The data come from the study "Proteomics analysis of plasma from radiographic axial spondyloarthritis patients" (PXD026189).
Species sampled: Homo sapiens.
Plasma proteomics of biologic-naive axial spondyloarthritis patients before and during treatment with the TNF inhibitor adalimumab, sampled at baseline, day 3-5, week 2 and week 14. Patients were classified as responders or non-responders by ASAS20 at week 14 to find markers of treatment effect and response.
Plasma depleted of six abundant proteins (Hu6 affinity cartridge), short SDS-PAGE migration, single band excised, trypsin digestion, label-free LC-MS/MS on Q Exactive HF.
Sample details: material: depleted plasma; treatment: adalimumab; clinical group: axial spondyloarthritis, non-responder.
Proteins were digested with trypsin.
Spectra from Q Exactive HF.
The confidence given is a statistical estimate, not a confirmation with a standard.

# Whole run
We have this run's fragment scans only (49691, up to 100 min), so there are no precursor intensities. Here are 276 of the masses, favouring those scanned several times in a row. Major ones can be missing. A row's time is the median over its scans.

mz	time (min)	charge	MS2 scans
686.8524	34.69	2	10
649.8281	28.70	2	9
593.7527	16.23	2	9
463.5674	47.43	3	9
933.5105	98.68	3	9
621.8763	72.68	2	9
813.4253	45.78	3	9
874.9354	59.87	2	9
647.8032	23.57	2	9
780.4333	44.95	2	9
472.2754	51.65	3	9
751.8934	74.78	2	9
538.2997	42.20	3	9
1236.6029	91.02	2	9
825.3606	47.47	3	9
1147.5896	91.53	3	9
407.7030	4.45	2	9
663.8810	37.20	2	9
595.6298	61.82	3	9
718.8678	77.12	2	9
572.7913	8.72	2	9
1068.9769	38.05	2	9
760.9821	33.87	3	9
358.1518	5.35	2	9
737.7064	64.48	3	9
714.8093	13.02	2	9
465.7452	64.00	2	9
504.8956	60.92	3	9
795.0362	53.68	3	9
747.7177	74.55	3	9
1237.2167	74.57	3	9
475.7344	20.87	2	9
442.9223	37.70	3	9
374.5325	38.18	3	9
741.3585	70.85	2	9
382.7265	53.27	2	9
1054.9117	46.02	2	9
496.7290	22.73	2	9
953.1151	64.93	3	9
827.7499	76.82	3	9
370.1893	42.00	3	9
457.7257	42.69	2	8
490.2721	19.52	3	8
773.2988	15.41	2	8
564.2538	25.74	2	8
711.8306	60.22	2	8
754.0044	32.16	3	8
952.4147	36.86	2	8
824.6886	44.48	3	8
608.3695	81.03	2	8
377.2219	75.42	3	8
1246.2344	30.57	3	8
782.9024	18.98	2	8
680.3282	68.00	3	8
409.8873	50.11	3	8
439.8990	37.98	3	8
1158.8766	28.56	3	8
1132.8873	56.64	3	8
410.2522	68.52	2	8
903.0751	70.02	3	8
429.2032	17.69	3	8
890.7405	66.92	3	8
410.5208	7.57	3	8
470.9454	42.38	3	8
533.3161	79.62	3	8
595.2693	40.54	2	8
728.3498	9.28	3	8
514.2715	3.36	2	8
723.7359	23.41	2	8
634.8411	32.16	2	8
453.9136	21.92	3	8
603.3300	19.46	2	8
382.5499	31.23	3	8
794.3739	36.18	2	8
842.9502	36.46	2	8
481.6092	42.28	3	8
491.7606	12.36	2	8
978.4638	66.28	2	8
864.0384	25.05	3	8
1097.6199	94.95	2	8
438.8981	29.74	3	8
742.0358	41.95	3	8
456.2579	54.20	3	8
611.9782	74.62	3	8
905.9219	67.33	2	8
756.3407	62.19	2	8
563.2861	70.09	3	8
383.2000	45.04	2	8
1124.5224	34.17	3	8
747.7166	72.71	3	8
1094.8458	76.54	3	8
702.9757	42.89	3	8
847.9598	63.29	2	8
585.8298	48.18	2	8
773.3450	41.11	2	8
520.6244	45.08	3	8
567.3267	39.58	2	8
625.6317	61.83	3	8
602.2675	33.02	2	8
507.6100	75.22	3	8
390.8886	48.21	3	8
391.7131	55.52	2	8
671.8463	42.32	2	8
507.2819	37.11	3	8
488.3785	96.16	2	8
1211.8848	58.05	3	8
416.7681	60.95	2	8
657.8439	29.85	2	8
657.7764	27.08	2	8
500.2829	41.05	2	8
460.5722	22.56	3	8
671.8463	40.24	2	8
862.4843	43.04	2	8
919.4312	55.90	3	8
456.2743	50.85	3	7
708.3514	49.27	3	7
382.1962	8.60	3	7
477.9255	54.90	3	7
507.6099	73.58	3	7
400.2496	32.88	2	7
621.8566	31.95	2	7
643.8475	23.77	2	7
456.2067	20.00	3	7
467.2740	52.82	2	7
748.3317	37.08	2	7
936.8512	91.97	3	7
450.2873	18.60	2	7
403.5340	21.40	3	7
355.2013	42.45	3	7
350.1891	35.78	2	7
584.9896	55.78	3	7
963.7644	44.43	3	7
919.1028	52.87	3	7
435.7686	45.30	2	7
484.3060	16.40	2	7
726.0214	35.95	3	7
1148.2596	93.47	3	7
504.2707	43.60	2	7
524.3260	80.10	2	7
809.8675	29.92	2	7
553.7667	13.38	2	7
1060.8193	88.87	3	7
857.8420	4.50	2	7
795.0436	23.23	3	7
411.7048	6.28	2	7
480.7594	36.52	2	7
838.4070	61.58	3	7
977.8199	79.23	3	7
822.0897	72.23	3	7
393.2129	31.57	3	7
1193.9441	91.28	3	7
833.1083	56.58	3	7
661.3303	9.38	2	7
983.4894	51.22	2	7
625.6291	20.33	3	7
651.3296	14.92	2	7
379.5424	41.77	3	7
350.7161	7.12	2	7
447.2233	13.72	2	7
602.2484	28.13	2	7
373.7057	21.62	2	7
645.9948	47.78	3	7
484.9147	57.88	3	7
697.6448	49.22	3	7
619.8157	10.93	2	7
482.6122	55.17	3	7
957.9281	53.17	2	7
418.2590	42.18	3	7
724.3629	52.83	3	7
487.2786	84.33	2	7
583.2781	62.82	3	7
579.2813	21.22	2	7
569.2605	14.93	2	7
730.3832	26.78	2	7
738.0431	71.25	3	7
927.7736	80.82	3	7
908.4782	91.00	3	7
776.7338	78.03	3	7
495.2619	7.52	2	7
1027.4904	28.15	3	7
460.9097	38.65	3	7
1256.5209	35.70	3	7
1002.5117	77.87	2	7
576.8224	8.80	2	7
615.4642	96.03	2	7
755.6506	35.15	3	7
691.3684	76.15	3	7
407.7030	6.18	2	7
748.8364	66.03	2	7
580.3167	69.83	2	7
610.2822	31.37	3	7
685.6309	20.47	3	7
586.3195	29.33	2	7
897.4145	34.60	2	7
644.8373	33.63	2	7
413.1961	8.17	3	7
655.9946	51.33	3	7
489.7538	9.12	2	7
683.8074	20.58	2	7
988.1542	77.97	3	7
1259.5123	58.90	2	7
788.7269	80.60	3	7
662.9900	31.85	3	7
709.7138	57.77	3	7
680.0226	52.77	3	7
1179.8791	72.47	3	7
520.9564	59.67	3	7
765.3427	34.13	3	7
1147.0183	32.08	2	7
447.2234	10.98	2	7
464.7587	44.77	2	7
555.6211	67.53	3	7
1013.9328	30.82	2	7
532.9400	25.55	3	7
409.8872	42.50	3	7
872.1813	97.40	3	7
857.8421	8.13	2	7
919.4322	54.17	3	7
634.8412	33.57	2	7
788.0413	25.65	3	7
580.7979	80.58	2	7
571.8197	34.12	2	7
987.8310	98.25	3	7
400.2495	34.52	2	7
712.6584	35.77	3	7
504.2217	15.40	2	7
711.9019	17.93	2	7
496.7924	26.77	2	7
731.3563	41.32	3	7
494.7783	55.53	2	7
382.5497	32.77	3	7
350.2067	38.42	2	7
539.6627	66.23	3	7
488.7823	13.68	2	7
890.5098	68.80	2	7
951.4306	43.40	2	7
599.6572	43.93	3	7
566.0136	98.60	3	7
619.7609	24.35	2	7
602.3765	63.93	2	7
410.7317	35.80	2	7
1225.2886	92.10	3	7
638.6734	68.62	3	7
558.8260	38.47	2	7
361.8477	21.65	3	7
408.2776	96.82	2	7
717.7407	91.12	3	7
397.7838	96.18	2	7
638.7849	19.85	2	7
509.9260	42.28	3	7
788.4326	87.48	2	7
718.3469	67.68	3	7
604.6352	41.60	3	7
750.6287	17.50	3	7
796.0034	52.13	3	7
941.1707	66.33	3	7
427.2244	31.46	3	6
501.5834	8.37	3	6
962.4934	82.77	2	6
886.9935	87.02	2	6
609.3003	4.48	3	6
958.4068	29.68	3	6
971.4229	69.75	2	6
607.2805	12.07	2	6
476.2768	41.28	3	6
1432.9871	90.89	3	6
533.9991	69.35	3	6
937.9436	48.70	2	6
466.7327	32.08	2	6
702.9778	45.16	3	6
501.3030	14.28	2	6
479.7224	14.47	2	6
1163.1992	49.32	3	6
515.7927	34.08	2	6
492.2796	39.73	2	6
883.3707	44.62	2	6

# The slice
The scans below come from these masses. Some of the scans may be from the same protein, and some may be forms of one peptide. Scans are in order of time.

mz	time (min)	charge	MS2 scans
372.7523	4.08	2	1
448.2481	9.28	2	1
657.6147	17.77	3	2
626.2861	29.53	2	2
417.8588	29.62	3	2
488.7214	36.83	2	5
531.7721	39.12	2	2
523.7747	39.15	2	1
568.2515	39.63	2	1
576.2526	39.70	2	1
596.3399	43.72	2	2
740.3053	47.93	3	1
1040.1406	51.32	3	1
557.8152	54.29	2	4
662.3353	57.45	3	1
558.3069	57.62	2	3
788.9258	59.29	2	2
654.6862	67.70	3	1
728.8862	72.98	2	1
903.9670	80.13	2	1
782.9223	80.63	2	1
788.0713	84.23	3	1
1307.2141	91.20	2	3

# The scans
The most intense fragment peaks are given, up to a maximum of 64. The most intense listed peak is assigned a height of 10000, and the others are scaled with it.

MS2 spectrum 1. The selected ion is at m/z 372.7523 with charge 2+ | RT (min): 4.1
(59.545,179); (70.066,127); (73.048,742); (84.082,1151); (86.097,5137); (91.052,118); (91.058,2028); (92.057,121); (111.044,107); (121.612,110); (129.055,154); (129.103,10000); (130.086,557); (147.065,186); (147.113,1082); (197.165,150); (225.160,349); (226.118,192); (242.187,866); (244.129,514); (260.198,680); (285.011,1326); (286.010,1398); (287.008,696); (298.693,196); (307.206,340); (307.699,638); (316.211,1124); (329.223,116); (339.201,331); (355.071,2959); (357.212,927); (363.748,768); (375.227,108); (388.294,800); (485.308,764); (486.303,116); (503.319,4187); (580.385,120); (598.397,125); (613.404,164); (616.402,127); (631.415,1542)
Peak labels: 84.082 is imm(K-NH3), 86.097 is imm(L/I), 129.103 is y1-H2O, 130.086 is y1-NH3, 147.113 is y1, 225.160 is b2-NH3, 242.187 is b2, 329.223 is b3, 357.212 is int. SVLG, 363.748 is precursor-H2O++, 485.308 is y5-H2O, 503.319 is y5, 580.385 is b6-H2O, 598.397 is b6, 616.402 is y6
Suggested sequence: KLSVLGK [very low]; alternatively KISVLGK [very low]; alternatively KITVGVK [very low]; alternatively KLAAITK [very low]

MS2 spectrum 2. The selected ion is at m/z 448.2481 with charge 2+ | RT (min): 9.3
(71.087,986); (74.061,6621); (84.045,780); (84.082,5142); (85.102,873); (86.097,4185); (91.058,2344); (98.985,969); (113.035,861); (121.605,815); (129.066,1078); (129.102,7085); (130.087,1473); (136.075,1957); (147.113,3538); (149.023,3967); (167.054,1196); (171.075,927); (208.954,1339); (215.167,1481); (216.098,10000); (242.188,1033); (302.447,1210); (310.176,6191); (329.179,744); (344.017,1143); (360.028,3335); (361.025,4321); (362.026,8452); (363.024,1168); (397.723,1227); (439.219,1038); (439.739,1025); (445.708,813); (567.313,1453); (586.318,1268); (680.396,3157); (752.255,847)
Peak labels: 74.061 is a1, 84.045 is imm(E-H2O), 84.082 is imm(K-NH3), 86.097 is imm(L/I), 129.102 is y1-H2O, 130.087 is y1-NH3, 136.075 is imm(Y), 147.113 is y1, 216.098 is b2, 242.188 is int. IK, 310.176 is y2, 329.179 is b3, 397.723 is y6++, 439.219 is y3, 439.739 is precursor-NH3++, 567.313 is y4, 586.318 is b5, 680.396 is y5
Suggested sequence: TNIKEYK [very high]

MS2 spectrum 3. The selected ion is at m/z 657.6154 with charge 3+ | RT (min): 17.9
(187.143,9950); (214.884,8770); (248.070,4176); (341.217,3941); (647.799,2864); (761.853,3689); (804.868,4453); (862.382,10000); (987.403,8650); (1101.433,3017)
Peak labels: 248.070 is b2, 647.799 is y11++, 804.868 is y14++, 862.382 is y15++
Suggested sequence: SC(+57.02)DSLNNRC(+57.02)EGSSVQ(+0.98)TR [very low]; alternatively SC(+57.02)DSLNN(+0.98)RC(+57.02)EGSSVQTR [very low]
Positional isomers that this scan does not fully resolve.

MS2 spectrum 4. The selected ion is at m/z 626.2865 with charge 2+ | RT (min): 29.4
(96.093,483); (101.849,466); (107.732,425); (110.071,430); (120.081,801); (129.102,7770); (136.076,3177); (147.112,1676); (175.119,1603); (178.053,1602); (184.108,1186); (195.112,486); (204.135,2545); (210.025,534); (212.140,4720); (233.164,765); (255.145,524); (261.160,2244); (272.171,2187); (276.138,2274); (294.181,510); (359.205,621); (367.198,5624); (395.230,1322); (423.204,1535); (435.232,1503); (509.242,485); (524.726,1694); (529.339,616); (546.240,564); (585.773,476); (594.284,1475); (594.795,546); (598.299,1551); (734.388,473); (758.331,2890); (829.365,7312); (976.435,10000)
Peak labels: 120.081 is imm(F), 136.076 is imm(Y), 175.119 is y1, 212.140 is b2-CH4SO, 255.145 is y2-NH3, 272.171 is y2, 276.138 is b2, 359.205 is b3-CH4SO, 423.204 is b3, 435.232 is y3, 594.284 is precursor-CH4SO++, 598.299 is y4, 758.331 is y5, 829.365 is y6, 976.435 is y7
Suggested sequence: M(+15.99)KFAC(+57.02)YYPR [very high]

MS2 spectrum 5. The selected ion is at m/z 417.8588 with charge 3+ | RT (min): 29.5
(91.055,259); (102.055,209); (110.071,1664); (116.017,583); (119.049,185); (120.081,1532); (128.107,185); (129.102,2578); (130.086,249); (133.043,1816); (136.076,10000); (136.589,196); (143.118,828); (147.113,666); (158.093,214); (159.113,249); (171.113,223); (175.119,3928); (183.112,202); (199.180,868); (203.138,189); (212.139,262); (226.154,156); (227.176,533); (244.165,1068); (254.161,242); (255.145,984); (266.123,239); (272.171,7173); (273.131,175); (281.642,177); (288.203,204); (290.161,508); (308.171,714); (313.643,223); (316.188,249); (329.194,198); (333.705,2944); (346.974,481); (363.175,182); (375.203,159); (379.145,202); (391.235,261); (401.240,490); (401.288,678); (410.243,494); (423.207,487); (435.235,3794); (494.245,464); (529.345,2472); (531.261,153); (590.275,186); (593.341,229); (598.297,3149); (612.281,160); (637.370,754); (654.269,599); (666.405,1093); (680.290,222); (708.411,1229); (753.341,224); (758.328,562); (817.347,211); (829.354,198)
Same neutral mass as scan 4, in a different charge state and at about the same time. The peaks in common include that scan's b3, y1, y2, y3, y4 and y5.
Peak labels: 120.081 is imm(F), 133.043 is imm(C(cam)), 136.076 is imm(Y), 136.589 is y2++, 158.093 is y1-NH3, 175.119 is y1, 212.139 is b2-CH4SO, 254.161 is y2-H2O, 255.145 is y2-NH3, 272.171 is y2, 379.145 is int. FAC(+57.02), 423.207 is b3, 435.235 is y3, 494.245 is b4, 590.275 is b5-CH4SO, 598.297 is y4, 654.269 is b5, 753.341 is b6-CH4SO, 758.328 is y5
Suggested sequence: M(+15.99)KFAC(+57.02)YYPR [very high]
Likely interfering peptide: KAFVFPK [z=2] - 147.113 is y1, 244.165 is y2, 391.235 is y3, 593.341 is b5, 637.370 is y5, 708.411 is y6

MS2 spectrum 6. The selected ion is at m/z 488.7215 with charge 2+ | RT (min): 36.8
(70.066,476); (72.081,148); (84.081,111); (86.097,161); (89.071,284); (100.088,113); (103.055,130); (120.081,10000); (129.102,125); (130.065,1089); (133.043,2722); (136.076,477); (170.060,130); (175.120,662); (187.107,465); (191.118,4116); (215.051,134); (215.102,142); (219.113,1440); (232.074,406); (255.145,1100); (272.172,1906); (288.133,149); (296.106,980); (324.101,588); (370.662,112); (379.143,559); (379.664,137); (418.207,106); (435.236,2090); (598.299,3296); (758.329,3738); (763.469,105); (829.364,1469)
Against scan 5, this peptide measures about 275.13 Da lighter. Shared peaks include that scan's y1, y2, y3, y4 and y5. Shifted by that mass: scan 5's b4 to 219.113 (b2 here), b5 to 379.143 (b3 here).
Peak labels: 70.066 is imm(P), 120.081 is imm(F), 133.043 is imm(C(cam)), 136.076 is imm(Y), 175.120 is y1, 191.118 is a2, 219.113 is b2, 232.074 is int. AC(+57.02), 255.145 is y2-NH3, 272.172 is y2, 296.106 is int. C(+57.02)Y-CO, 324.101 is int. C(+57.02)Y, 379.143 is b3, 379.664 is y5++, 418.207 is y3-NH3, 435.236 is y3, 598.299 is y4, 758.329 is y5, 829.364 is y6
Suggested sequence: FAC(+57.02)YYPR [very high]

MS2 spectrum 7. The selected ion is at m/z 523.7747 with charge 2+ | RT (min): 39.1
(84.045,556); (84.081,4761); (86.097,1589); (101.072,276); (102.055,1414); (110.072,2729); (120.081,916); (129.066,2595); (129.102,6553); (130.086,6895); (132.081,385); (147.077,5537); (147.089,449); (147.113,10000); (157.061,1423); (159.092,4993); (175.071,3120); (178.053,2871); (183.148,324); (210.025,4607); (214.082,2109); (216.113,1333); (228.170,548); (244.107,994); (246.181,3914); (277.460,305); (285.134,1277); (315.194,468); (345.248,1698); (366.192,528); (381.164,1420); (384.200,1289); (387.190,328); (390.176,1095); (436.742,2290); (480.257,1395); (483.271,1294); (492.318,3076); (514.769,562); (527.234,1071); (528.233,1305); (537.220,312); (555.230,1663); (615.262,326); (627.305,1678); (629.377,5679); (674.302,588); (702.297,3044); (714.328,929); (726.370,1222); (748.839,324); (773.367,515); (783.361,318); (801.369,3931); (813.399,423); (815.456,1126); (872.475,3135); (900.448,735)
Peak labels: 84.081 is imm(K-NH3), 110.072 is imm(H), 120.081 is imm(F), 129.102 is y1-H2O, 130.086 is y1-NH3, 147.077 is a2, 147.113 is y1, 157.061 is b2-H2O, 159.092 is imm(W), 175.071 is b2, 214.082 is b3-H2O, 216.113 is int. GW-CO, 228.170 is y2-H2O, 244.107 is int. GW, 246.181 is y2, 285.134 is int. HF, 315.194 is y5++, 345.248 is y3, 381.164 is int. GWH, 384.200 is int. HFV, 436.742 is y7++, 480.257 is y8++, 483.271 is int. HFVV, 492.318 is y4, 514.769 is precursor-H2O++, 527.234 is a5, 528.233 is int. GWHF, 537.220 is b5-H2O, 555.230 is b5, 629.377 is y5, 674.302 is a6, 702.297 is b6, 783.361 is b7-H2O, 801.369 is b7, 815.456 is y6, 872.475 is y7
Suggested sequence: SSGWHFVVK [very high]

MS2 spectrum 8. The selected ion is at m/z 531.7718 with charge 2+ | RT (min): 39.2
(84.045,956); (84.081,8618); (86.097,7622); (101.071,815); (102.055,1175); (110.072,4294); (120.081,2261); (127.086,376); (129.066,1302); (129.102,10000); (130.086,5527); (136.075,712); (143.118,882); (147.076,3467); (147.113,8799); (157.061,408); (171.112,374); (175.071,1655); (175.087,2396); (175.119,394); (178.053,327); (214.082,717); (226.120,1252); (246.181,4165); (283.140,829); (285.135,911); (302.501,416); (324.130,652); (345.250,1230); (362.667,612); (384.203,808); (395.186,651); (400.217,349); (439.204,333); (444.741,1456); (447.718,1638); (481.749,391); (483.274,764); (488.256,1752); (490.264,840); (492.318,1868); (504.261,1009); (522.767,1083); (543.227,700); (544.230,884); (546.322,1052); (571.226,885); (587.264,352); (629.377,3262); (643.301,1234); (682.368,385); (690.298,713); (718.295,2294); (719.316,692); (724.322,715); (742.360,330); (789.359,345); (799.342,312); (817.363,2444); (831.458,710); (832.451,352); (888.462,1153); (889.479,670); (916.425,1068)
Relative to scan 7, the neutral mass is about 15.99 Da heavier. Shared peaks include that scan's b2, y1, y2, y3, y4 and y5. Shifted by that mass, divided by the ion's charge: scan 7's b5 to 571.226, b6 to 718.295, b7 to 817.363, y6 to 831.458, y7++ to 444.741.
Peak labels: 84.081 is imm(K-NH3), 110.072 is imm(H), 120.081 is imm(F), 129.102 is y1-H2O, 130.086 is y1-NH3, 147.076 is a2, 147.113 is y1, 157.061 is b2-H2O, 175.071 is b2, 214.082 is b3-H2O, 246.181 is y2, 285.135 is int. HF, 345.250 is y3, 384.203 is int. HFV, 444.741 is y7++, 483.274 is int. HFVV, 488.256 is y8++, 492.318 is y4, 522.767 is precursor-H2O++, 543.227 is a5, 544.230 is int. GW(+15.99)HF, 571.226 is b5, 629.377 is y5, 690.298 is a6, 718.295 is b6, 817.363 is b7, 831.458 is y6, 916.425 is b8
Suggested sequence: SSGW(+15.99)HFVVK [moderate]

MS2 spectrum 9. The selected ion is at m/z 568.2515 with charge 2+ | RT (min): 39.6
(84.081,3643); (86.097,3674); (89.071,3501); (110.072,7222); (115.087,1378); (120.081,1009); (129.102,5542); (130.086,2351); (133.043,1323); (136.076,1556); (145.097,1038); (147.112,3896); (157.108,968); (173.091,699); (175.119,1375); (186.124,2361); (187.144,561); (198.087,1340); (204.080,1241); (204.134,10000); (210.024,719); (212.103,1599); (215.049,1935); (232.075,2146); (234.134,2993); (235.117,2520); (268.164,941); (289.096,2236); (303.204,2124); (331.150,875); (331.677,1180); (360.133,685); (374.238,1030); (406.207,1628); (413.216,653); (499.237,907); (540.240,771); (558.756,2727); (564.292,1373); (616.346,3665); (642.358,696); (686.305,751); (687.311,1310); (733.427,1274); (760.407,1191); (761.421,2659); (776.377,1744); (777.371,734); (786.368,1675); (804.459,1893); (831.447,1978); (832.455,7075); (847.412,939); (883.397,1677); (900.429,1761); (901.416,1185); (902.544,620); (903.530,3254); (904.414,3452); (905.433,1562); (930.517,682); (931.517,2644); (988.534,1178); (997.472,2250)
Peak labels: 84.081 is imm(K-NH3), 86.097 is imm(L/I), 129.102 is y1-H2O, 130.086 is y1-NH3, 133.043 is imm(C(cam)), 147.112 is y1, 186.124 is y2-H2O, 204.080 is a2, 204.134 is y2, 232.075 is b2, 289.096 is b3, 360.133 is b4, 406.207 is y3, 413.216 is int. PLW(+15.99), 616.346 is y5, 776.377 is y6, 847.412 is y7
Suggested sequence: AC(+57.02)GAC(+57.02)PLW(+15.99)GK [moderate]

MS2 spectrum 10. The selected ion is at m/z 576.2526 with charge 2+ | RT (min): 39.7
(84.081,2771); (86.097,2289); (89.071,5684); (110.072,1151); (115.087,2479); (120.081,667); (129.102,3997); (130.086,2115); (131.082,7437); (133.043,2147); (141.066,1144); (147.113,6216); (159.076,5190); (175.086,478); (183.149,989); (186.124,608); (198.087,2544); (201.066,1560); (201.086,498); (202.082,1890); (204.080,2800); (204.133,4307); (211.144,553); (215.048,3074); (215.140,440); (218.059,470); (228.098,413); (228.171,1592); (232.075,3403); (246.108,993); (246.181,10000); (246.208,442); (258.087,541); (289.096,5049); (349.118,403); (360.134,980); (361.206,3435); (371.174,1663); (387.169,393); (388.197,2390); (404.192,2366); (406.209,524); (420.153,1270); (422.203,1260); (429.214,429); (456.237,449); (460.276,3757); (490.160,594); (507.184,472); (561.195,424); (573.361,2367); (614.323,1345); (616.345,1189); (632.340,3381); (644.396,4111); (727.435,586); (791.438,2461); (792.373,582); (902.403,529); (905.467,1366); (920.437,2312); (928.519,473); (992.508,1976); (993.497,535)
Peak labels: 84.081 is imm(K-NH3), 86.097 is imm(L/I), 129.102 is y1-H2O, 130.086 is y1-NH3, 133.043 is imm(C(cam)), 147.113 is y1, 186.124 is y2-H2O, 204.080 is a2, 204.133 is y2, 232.075 is b2, 289.096 is b3, 360.134 is b4, 371.174 is int. C(+57.02)PL, 404.192 is y3-H2O, 422.203 is y3, 429.214 is int. PLW(+31.99), 632.340 is y5, 792.373 is y6, 920.437 is y8
Suggested sequence: AC(+57.02)GAC(+57.02)PLW(+31.99)GK [high]

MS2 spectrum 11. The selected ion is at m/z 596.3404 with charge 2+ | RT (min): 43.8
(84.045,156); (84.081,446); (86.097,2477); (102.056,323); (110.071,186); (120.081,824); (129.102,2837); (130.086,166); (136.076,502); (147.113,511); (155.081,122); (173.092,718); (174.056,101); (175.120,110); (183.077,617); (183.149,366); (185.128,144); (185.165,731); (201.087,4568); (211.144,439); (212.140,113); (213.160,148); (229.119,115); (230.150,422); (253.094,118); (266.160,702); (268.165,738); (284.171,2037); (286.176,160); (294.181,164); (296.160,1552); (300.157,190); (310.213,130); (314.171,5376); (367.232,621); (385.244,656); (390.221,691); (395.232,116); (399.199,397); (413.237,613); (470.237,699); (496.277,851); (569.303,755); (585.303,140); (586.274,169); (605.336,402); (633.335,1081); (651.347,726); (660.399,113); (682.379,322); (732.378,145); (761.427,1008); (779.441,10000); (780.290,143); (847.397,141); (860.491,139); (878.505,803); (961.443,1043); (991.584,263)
Peak labels: 84.045 is imm(E-H2O), 84.081 is imm(K-NH3), 86.097 is imm(L/I), 102.056 is a1, 110.071 is imm(H), 129.102 is y1-H2O, 130.086 is y1-NH3, 147.113 is y1, 173.092 is a2, 183.077 is b2-H2O, 183.149 is int. PL-CO, 185.128 is int. AL, 185.165 is int. LV-CO, 201.087 is b2, 211.144 is int. PL, 213.160 is int. LV, 253.094 is int. DH, 266.160 is y2-H2O, 284.171 is y2, 286.176 is a3, 296.160 is b3-H2O, 310.213 is int. LVP, 314.171 is b3, 385.244 is a4, 390.221 is y7++, 395.232 is b4-H2O, 399.199 is y3, 413.237 is b4, 470.237 is y4, 496.277 is int. PLVAD, 569.303 is y5, 633.335 is int. PLVADH, 682.379 is y6, 761.427 is y7-H2O, 779.441 is y7, 860.491 is y8-H2O, 878.505 is y8, 991.584 is y9
Suggested sequence: EALVPLVADHK [very high]

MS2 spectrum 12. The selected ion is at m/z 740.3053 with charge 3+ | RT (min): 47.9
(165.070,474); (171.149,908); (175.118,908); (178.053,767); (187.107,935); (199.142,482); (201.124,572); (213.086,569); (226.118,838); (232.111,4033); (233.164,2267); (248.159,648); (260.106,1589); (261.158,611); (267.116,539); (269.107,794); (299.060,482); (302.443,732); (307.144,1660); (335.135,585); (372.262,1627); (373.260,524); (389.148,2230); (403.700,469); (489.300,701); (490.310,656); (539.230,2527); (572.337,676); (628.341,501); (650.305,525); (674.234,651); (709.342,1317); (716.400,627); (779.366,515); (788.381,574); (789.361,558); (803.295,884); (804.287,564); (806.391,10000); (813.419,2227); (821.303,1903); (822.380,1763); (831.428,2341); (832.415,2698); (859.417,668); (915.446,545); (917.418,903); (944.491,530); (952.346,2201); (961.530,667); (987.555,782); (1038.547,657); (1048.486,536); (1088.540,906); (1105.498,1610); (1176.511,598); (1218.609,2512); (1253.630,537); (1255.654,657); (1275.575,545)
Peak labels: -
Suggested sequence: no peptide assigned
Several fragments fit a peptide of similar m/z: MHSM(+15.99)NGFMYGNQPGLTMC(+57.02)K [z=3] - 269.107 is b2, 307.144 is y2, 539.230 is y4, 674.234 is b6, 709.342 is y6, 806.391 is y7, 821.303 is b7, 952.346 is b8, 1048.486 is y9

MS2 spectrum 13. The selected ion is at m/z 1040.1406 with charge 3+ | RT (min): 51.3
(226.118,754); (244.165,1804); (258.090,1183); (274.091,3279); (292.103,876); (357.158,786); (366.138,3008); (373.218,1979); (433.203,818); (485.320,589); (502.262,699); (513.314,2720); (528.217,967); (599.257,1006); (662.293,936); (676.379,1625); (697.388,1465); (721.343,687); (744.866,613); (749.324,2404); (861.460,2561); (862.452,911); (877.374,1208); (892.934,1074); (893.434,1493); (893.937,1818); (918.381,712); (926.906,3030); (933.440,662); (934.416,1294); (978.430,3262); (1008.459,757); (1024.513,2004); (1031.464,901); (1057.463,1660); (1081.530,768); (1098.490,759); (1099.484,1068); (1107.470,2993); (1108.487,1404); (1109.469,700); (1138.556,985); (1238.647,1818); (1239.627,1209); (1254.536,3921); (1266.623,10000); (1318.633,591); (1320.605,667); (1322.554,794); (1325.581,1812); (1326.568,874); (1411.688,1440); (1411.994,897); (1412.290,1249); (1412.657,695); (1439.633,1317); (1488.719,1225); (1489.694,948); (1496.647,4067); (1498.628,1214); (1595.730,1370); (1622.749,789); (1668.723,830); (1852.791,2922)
Peak labels: 226.118 is int. QP, 258.090 is int. PC(+57.02), 357.158 is int. PC(+57.02)V, 373.218 is y3, 485.320 is a5, 502.262 is y4, 513.314 is b5, 599.257 is int. PC(+57.02)VGNA, 662.293 is y5, 676.379 is b6, 749.324 is y6, 861.460 is b8, 877.374 is y7, 918.381 is y16-NH3++, 926.906 is y16++, 978.430 is y8, 1024.513 is b9, 1081.530 is b10, 1107.470 is y9, 1138.556 is b11, 1254.536 is y10, 1266.623 is b12, 1325.581 is y11, 1439.633 is y12, 1496.647 is y13, 1595.730 is y14, 1622.749 is b15, 1852.791 is y16
Suggested sequence: RSVAVYGQYGGQPC(+57.02)VGNAFETQSC(+57.02)EPTR [very high]

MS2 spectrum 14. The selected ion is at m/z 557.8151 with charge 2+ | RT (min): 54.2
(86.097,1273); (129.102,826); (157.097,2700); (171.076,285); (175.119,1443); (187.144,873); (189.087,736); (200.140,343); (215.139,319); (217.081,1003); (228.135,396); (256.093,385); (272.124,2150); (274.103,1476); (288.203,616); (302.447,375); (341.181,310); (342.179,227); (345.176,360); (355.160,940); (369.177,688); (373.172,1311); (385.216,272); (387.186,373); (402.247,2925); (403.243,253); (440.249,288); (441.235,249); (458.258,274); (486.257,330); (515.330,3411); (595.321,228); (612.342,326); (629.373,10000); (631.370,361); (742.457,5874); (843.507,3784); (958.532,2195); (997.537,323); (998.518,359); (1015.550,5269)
Peak labels: 86.097 is imm(L/I), 129.102 is a2, 157.097 is b2, 175.119 is y1, 187.144 is int. TL-CO, 189.087 is int. DT-CO, 200.140 is int. LN-CO, 215.139 is int. TL, 217.081 is int. DT, 228.135 is int. LN, 256.093 is int. GDT-H2O, 272.124 is b3, 274.103 is int. GDT, 288.203 is y2, 342.179 is int. NLN, 345.176 is a4, 355.160 is b4-H2O, 373.172 is b4, 385.216 is y3-NH3, 387.186 is int. GDTL, 402.247 is y3, 458.258 is a5, 486.257 is b5, 515.330 is y4, 612.342 is y5-NH3, 629.373 is y5, 742.457 is y6, 843.507 is y7, 958.532 is y8, 997.537 is y9-H2O, 998.518 is y9-NH3, 1015.550 is y9
Suggested sequence: VGDTLNLNLR [very high]

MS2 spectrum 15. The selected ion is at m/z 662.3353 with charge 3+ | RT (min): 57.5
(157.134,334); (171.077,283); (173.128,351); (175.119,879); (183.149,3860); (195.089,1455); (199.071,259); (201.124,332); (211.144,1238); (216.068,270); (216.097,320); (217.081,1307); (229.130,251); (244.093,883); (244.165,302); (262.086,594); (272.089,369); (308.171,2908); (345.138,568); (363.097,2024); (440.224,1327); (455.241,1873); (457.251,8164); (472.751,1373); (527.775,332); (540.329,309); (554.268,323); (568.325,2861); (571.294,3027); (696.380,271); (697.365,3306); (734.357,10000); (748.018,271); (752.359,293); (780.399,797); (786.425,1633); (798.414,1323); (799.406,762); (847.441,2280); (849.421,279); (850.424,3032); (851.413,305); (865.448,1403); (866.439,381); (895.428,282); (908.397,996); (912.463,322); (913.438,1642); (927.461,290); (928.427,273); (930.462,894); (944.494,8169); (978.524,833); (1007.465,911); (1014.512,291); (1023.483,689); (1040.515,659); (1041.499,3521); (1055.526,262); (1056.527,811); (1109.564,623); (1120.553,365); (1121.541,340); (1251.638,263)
Peak labels: 175.119 is y1, 183.149 is int. PI-CO, 195.089 is b2, 199.071 is int. TD-H2O, 211.144 is int. PI, 216.097 is int. DQ-CO, 217.081 is int. TD, 229.130 is y4++, 244.093 is int. DQ, 308.171 is b3, 345.138 is int. TDQ, 440.224 is y4-NH3, 455.241 is b4, 457.251 is y4, 472.751 is y8++, 540.329 is a5, 554.268 is y5-NH3, 568.325 is b5, 571.294 is y5, 697.365 is b6, 734.357 is y6, 780.399 is b7-H2O, 798.414 is b7, 847.441 is y7, 895.428 is b8-H2O, 913.438 is b8, 927.461 is y8-NH3, 944.494 is y8, 1023.483 is b9-H2O, 1041.499 is b9, 1055.526 is y9-NH3, 1251.638 is b11
Suggested sequence: GHLFLQ(+0.98)TDQPIYNPGQR [very high]

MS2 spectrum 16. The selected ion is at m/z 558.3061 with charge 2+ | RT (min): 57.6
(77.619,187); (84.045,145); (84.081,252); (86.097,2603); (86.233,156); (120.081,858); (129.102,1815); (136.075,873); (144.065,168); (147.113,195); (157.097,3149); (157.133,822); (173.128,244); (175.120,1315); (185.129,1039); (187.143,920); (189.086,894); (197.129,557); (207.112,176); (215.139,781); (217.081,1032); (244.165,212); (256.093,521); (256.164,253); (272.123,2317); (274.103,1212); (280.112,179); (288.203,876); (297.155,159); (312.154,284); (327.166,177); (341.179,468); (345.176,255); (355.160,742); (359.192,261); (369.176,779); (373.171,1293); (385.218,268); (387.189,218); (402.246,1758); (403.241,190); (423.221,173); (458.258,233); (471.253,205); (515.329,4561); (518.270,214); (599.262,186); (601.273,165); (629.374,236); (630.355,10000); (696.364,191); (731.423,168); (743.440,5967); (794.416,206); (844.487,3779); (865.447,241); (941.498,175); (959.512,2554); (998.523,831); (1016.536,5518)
Relative to scan 14, this peptide measures about 0.98 Da heavier. Shared peaks include scan 14's b2, b3, b4, y1, y2, y3 and y4. Shifted by that mass: that scan's y5 to 630.355, y6 to 743.440, y7 to 844.487, y8 to 959.512, y9 to 1016.536.
Peak labels: 86.097 is imm(L/I), 129.102 is a2, 157.097 is b2, 175.120 is y1, 187.143 is int. TL-CO, 189.086 is int. DT-CO, 197.129 is int. TL-H2O, 215.139 is int. TL, 217.081 is int. DT, 256.093 is int. GDT-H2O, 272.123 is b3, 274.103 is int. GDT, 288.203 is y2, 345.176 is a4, 355.160 is b4-H2O, 373.171 is b4, 385.218 is y3-NH3, 387.189 is int. GDTL, 402.246 is y3, 471.253 is y8-H2O++, 515.329 is y4, 630.355 is y5, 743.440 is y6, 844.487 is y7, 941.498 is b9, 959.512 is y8, 998.523 is y9-H2O, 1016.536 is y9
Suggested sequence: VGDTLN(+0.98)LNLR [very high]

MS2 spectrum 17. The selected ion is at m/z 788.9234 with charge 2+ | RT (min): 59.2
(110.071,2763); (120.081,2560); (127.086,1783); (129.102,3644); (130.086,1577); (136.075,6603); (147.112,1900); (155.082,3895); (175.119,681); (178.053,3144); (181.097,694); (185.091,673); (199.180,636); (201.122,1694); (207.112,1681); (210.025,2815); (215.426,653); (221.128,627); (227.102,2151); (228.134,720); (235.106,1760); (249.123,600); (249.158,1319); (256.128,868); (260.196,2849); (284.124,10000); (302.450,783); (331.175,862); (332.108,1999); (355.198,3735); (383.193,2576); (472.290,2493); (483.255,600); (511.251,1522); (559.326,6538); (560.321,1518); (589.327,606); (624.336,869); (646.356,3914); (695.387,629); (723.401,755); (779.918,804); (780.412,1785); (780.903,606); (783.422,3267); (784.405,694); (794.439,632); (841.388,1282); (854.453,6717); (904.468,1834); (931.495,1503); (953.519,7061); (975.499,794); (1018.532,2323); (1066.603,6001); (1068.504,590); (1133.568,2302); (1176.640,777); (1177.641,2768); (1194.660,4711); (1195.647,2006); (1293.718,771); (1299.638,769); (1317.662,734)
Peak labels: 110.071 is imm(H), 127.086 is a2, 129.102 is y1-H2O, 130.086 is y1-NH3, 147.112 is y1, 155.082 is b2, 185.091 is int. SP, 227.102 is int. PE, 228.134 is int. VQ, 256.128 is a3, 260.196 is y2, 284.124 is b3, 355.198 is a4, 383.193 is b4, 483.255 is a5, 511.251 is b5, 559.326 is y4, 589.327 is y10-NH3++, 624.336 is b6, 646.356 is y5, 723.401 is b7, 779.918 is precursor-H2O++, 780.412 is precursor-NH3++, 783.422 is y6, 794.439 is b8, 854.453 is y7, 931.495 is b9, 953.519 is y8, 1018.532 is b10, 1066.603 is y9, 1176.640 is y10-H2O, 1177.641 is y10-NH3, 1194.660 is y10, 1293.718 is y11, 1299.638 is b12-H2O, 1317.662 is b12
Suggested sequence: GPEVQLVAHSPW(+15.99)LK [moderate]; alternatively GPEVQLVAHSP(+15.99)WLK [very low]
Positional isomers that this scan does not fully resolve.

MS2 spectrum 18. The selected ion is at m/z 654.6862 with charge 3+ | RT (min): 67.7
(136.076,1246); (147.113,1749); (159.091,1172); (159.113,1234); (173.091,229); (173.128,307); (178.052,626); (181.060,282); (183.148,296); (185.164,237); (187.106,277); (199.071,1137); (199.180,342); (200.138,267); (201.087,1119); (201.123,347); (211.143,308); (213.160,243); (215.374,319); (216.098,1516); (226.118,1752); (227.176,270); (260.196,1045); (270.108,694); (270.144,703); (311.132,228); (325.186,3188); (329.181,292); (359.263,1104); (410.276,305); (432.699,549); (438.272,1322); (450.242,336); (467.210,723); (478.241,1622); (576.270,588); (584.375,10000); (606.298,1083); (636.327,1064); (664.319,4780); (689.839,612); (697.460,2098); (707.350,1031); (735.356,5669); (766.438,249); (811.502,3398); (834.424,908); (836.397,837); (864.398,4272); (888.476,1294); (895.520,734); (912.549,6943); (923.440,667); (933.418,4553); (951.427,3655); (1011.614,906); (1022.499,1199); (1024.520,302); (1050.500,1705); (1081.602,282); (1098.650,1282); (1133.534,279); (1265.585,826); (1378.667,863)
Peak labels: 136.076 is imm(Y), 147.113 is y1, 159.091 is imm(W), 159.113 is int. SV-CO, 173.091 is int. AE-CO, 173.128 is int. VT-CO, 183.148 is int. LP-CO, 185.164 is int. VI-CO, 187.106 is int. SV, 201.087 is int. AE, 201.123 is int. VT, 211.143 is int. LP, 213.160 is int. VI, 216.098 is int. TN, 226.118 is int. PQ, 260.196 is y2, 325.186 is int. NLP, 329.181 is int. TNL, 359.263 is y3, 432.699 is b7++, 438.272 is int. LPQV, 450.242 is a4, 467.210 is b8-H2O++, 478.241 is b4, 576.270 is b10++, 584.375 is y5, 636.327 is a5, 664.319 is b5, 689.839 is b12++, 697.460 is y6, 735.356 is b6, 811.502 is y7, 864.398 is b7, 895.520 is y8-NH3, 912.549 is y8, 923.440 is a8, 933.418 is b8-H2O, 951.427 is b8, 1011.614 is y9, 1022.499 is a9, 1050.500 is b9, 1098.650 is y10, 1133.534 is b10-H2O, 1265.585 is b11, 1378.667 is b12
Suggested sequence: RYSAWAESVTNLPQVIK [very high]

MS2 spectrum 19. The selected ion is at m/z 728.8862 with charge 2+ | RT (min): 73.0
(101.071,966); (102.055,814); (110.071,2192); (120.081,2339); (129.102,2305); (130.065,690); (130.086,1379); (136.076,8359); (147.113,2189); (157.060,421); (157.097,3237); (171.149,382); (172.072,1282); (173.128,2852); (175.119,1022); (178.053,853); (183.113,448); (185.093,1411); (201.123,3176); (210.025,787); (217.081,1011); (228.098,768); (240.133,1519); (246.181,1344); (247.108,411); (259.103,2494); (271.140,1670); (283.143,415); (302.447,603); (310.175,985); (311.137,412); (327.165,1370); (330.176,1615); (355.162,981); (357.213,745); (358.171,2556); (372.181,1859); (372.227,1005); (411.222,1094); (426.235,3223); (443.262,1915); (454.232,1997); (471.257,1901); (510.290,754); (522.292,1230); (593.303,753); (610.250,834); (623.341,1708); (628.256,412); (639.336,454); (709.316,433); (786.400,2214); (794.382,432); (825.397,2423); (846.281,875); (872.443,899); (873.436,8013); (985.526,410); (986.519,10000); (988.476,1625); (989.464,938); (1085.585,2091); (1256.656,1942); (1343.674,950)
Peak labels: 120.081 is imm(F), 129.102 is y1-H2O, 130.086 is y1-NH3, 136.076 is imm(Y), 147.113 is y1, 172.072 is int. GN, 173.128 is a2, 183.113 is b2-H2O, 201.123 is b2, 240.133 is b3-H2O, 246.181 is y2, 259.103 is int. SGN, 271.140 is int. GNV, 355.162 is b4-NH3, 357.213 is y3-H2O, 358.171 is int. SGNV, 443.262 is a5, 454.232 is b5-NH3, 471.257 is b5, 522.292 is y4, 623.341 is y5, 786.400 is y6, 873.436 is y7, 986.519 is y8, 1085.585 is y9, 1256.656 is y11, 1343.674 is y12
Suggested sequence: LSGNVLSYTFQ(+0.98)VK [high]

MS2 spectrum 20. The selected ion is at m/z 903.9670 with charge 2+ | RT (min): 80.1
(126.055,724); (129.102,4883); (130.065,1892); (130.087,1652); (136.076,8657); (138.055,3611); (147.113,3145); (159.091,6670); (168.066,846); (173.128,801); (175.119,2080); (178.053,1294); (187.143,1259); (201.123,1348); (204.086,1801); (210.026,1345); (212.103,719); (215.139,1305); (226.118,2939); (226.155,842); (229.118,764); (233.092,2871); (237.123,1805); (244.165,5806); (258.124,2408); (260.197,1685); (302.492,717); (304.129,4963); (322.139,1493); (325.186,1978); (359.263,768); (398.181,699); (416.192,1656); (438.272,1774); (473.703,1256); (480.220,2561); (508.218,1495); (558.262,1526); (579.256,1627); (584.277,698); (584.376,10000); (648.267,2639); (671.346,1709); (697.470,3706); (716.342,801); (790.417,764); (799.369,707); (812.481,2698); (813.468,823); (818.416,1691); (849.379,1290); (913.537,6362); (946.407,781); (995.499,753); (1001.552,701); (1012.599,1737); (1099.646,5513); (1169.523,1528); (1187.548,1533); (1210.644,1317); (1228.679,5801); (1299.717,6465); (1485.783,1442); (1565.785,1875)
Relative to scan 18, the neutral mass is about 155.12 Da lighter. Recurring here: scan 18's y1, y2, y3, y5 and y6.
Peak labels: 129.102 is y1-H2O, 130.087 is y1-NH3, 136.076 is imm(Y), 147.113 is y1, 159.091 is imm(W), 173.128 is int. VT-CO, 201.123 is int. VT, 226.118 is int. PQ, 229.118 is int. N(+0.98)L, 233.092 is b2-H2O, 258.124 is int. AW, 260.197 is y2, 304.129 is b3-H2O, 322.139 is b3, 325.186 is int. PQV, 359.263 is y3, 416.192 is int. SAWA, 438.272 is int. LPQV, 480.220 is a4, 508.218 is b4, 579.256 is b5, 584.376 is y5, 697.470 is y6, 812.481 is y7, 913.537 is y8, 1012.599 is y9, 1099.646 is y10, 1228.679 is y11, 1299.717 is y12, 1485.783 is y13
Suggested sequence: YSAWAESVTN(+0.98)LPQVIK [very high]

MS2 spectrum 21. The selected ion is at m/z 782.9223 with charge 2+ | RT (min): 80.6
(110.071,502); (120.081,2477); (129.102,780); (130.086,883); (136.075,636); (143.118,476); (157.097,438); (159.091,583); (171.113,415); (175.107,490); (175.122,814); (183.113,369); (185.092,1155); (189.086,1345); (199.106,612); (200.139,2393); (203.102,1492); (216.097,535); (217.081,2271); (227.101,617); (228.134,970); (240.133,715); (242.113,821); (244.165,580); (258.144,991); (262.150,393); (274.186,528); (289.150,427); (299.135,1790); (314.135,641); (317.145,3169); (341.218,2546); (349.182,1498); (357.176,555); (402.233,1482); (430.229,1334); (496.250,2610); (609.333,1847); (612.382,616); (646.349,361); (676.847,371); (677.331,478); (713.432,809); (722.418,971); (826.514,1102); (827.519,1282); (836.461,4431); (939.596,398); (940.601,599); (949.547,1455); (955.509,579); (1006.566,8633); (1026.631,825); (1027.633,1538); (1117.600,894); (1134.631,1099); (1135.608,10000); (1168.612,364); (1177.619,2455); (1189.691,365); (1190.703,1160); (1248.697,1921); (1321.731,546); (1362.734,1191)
Peak labels: 120.081 is imm(F), 143.118 is int. GI-CO, 171.113 is int. GI, 175.107 is a2, 185.092 is b2-H2O, 200.139 is int. NI-CO, 203.102 is b2, 216.097 is int. TN, 228.134 is int. NI, 262.150 is y2, 289.150 is a3, 299.135 is b3-H2O, 317.145 is b3, 341.218 is int. INL, 349.182 is y3, 357.176 is int. NIQ(+0.98), 402.233 is a4, 430.229 is b4, 496.250 is y4, 609.333 is y5, 722.418 is y6, 836.461 is y7, 949.547 is y8, 1006.566 is y9, 1117.600 is y10-H2O, 1135.608 is y10, 1248.697 is y11, 1362.734 is y12
Suggested sequence: TTNIQ(+0.98)GINLLFSSR [very high]

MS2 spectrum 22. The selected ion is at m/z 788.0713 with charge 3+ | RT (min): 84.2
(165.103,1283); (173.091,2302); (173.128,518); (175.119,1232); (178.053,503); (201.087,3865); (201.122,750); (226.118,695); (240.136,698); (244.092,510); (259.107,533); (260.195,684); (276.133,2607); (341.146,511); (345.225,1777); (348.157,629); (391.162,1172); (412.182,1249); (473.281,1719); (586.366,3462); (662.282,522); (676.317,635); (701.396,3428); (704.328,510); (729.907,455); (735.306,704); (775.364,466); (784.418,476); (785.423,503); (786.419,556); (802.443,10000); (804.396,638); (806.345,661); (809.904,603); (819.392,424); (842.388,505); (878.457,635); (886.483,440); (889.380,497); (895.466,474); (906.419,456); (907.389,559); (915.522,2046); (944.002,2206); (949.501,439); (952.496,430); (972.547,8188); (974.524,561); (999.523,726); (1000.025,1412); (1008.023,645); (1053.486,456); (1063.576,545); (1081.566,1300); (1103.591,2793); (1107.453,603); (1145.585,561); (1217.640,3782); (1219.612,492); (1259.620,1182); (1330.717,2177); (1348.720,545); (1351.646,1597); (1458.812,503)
Peak labels: 173.091 is a2, 175.119 is y1, 201.087 is b2, 244.092 is int. QD, 276.133 is int. FQ, 345.225 is y3, 348.157 is b3, 391.162 is int. FQD, 473.281 is y4, 586.366 is y5, 662.282 is b6, 701.396 is y6, 729.907 is y13++, 775.364 is b7, 785.423 is y7-NH3, 802.443 is y7, 886.483 is y16++, 915.522 is y8, 944.002 is y17++, 972.547 is y9, 999.523 is y18-NH3++, 1000.025 is y18-NH3++ iso1, 1008.023 is y18++, 1081.566 is y19++, 1103.591 is y10, 1145.585 is b10, 1217.640 is y11, 1259.620 is b11, 1330.717 is y12, 1458.812 is y13
Suggested sequence: AEFQDALEKLNMGITDLQGLR [very high]

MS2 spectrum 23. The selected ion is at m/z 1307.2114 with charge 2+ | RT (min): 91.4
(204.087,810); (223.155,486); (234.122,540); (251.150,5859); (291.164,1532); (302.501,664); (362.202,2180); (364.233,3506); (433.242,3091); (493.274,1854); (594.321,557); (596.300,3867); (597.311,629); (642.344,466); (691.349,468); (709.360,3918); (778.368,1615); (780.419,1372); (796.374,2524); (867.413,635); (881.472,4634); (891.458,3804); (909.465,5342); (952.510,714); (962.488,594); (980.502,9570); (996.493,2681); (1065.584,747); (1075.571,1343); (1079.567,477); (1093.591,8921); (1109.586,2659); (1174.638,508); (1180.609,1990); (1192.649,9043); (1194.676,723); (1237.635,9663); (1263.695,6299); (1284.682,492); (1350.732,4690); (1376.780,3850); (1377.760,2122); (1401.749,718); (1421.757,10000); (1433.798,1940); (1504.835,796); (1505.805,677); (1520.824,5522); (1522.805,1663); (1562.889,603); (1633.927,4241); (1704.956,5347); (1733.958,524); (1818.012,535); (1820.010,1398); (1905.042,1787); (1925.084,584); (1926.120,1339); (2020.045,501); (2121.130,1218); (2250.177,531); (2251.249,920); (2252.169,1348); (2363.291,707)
Peak labels: 223.155 is a2, 251.150 is b2, 291.164 is y3, 362.202 is y4, 364.233 is b3, 433.242 is y5, 493.274 is b4, 594.321 is b5, 596.300 is y6, 691.349 is b6-H2O, 709.360 is b6, 778.368 is b7-H2O, 780.419 is y8, 796.374 is b7, 881.472 is y9, 891.458 is b8-H2O, 909.465 is b8, 952.510 is a9, 962.488 is b9-H2O, 980.502 is b9, 996.493 is y10, 1065.584 is a10, 1075.571 is b10-H2O, 1093.591 is b10, 1109.586 is y11, 1174.638 is b11-H2O, 1180.609 is y12, 1192.649 is b11, 1237.635 is y13, 1263.695 is b12, 1350.732 is y14, 1376.780 is b13, 1421.757 is y15, 1433.798 is b14, 1504.835 is b15, 1520.824 is y16, 1633.927 is y17, 1704.956 is y18, 1818.012 is y19, 1905.042 is b19, 2121.130 is y22, 2250.177 is y23, 2363.291 is y24
Suggested sequence: LHLETDSLALVALGALDTALYAAGSK [very high]

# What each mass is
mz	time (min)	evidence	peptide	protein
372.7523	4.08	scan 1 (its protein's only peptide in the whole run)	KLSVLGK (only a guess)	KHDRBS1 (or a close relative), if the peptide is right (rests on one peptide)
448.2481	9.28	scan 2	TNIKEYK	ATRN
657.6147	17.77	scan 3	SC(+57.02)DSLNNRC(+57.02)EGSSVQ(+0.98)TR (only a guess)	THBS1, if the peptide is right
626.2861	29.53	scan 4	M(+15.99)KFAC(+57.02)YYPR	C4A (or a close relative)
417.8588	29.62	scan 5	M(+15.99)KFAC(+57.02)YYPR	C4A (or a close relative)
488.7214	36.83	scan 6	FAC(+57.02)YYPR	C4A (or a close relative)
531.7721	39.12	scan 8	SSGW(+15.99)HFVVK (uncertain)	C7, if the peptide is right
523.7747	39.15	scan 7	SSGWHFVVK	C7
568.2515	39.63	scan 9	AC(+57.02)GAC(+57.02)PLW(+15.99)GK (uncertain)	C7, if the peptide is right
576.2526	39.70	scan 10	AC(+57.02)GAC(+57.02)PLW(+31.99)GK	C7
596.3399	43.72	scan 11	EALVPLVADHK	HGFAC
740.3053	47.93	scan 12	unassigned	-
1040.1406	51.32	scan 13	RSVAVYGQYGGQPC(+57.02)VGNAFETQSC(+57.02)EPTR	C7
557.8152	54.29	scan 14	VGDTLNLNLR	C4A (or a close relative)
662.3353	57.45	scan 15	GHLFLQ(+0.98)TDQPIYNPGQR	C4A (or a close relative)
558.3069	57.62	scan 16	VGDTLN(+0.98)LNLR	C4A (or a close relative)
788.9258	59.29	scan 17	GPEVQLVAHSPW(+15.99)LK (uncertain)	C4A (or a close relative), if the peptide is right
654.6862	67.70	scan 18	RYSAWAESVTNLPQVIK	C7
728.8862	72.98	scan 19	LSGNVLSYTFQ(+0.98)VK	C7
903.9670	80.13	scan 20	YSAWAESVTN(+0.98)LPQVIK	C7
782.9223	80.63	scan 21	TTNIQ(+0.98)GINLLFSSR	C4A (or a close relative)
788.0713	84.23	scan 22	AEFQDALEKLNMGITDLQGLR	C4A (or a close relative)
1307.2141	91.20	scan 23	LHLETDSLALVALGALDTALYAAGSK	C4A (or a close relative)

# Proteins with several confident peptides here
- Scans 4, 5, 6, 14, 15, 16, 21, 22 and 23: 7 peptides of Complement C4-A (C4A, P0C0L4). These scans cover residues 124-137, 139-155, 317-337, 485-494, 589-614 and 1614-1622 of its 1744 residues. Each could also come from a close relative. Scan 17 may belong here too.
- Scans 7, 10, 13, 18, 19 and 20: 6 peptides of Complement component C7 (C7, P10643). These scans cover residues 50-77, 179-191, 339-347, 402-418 and 772-781 of its 843 residues. Scans 8 and 9 may belong here too.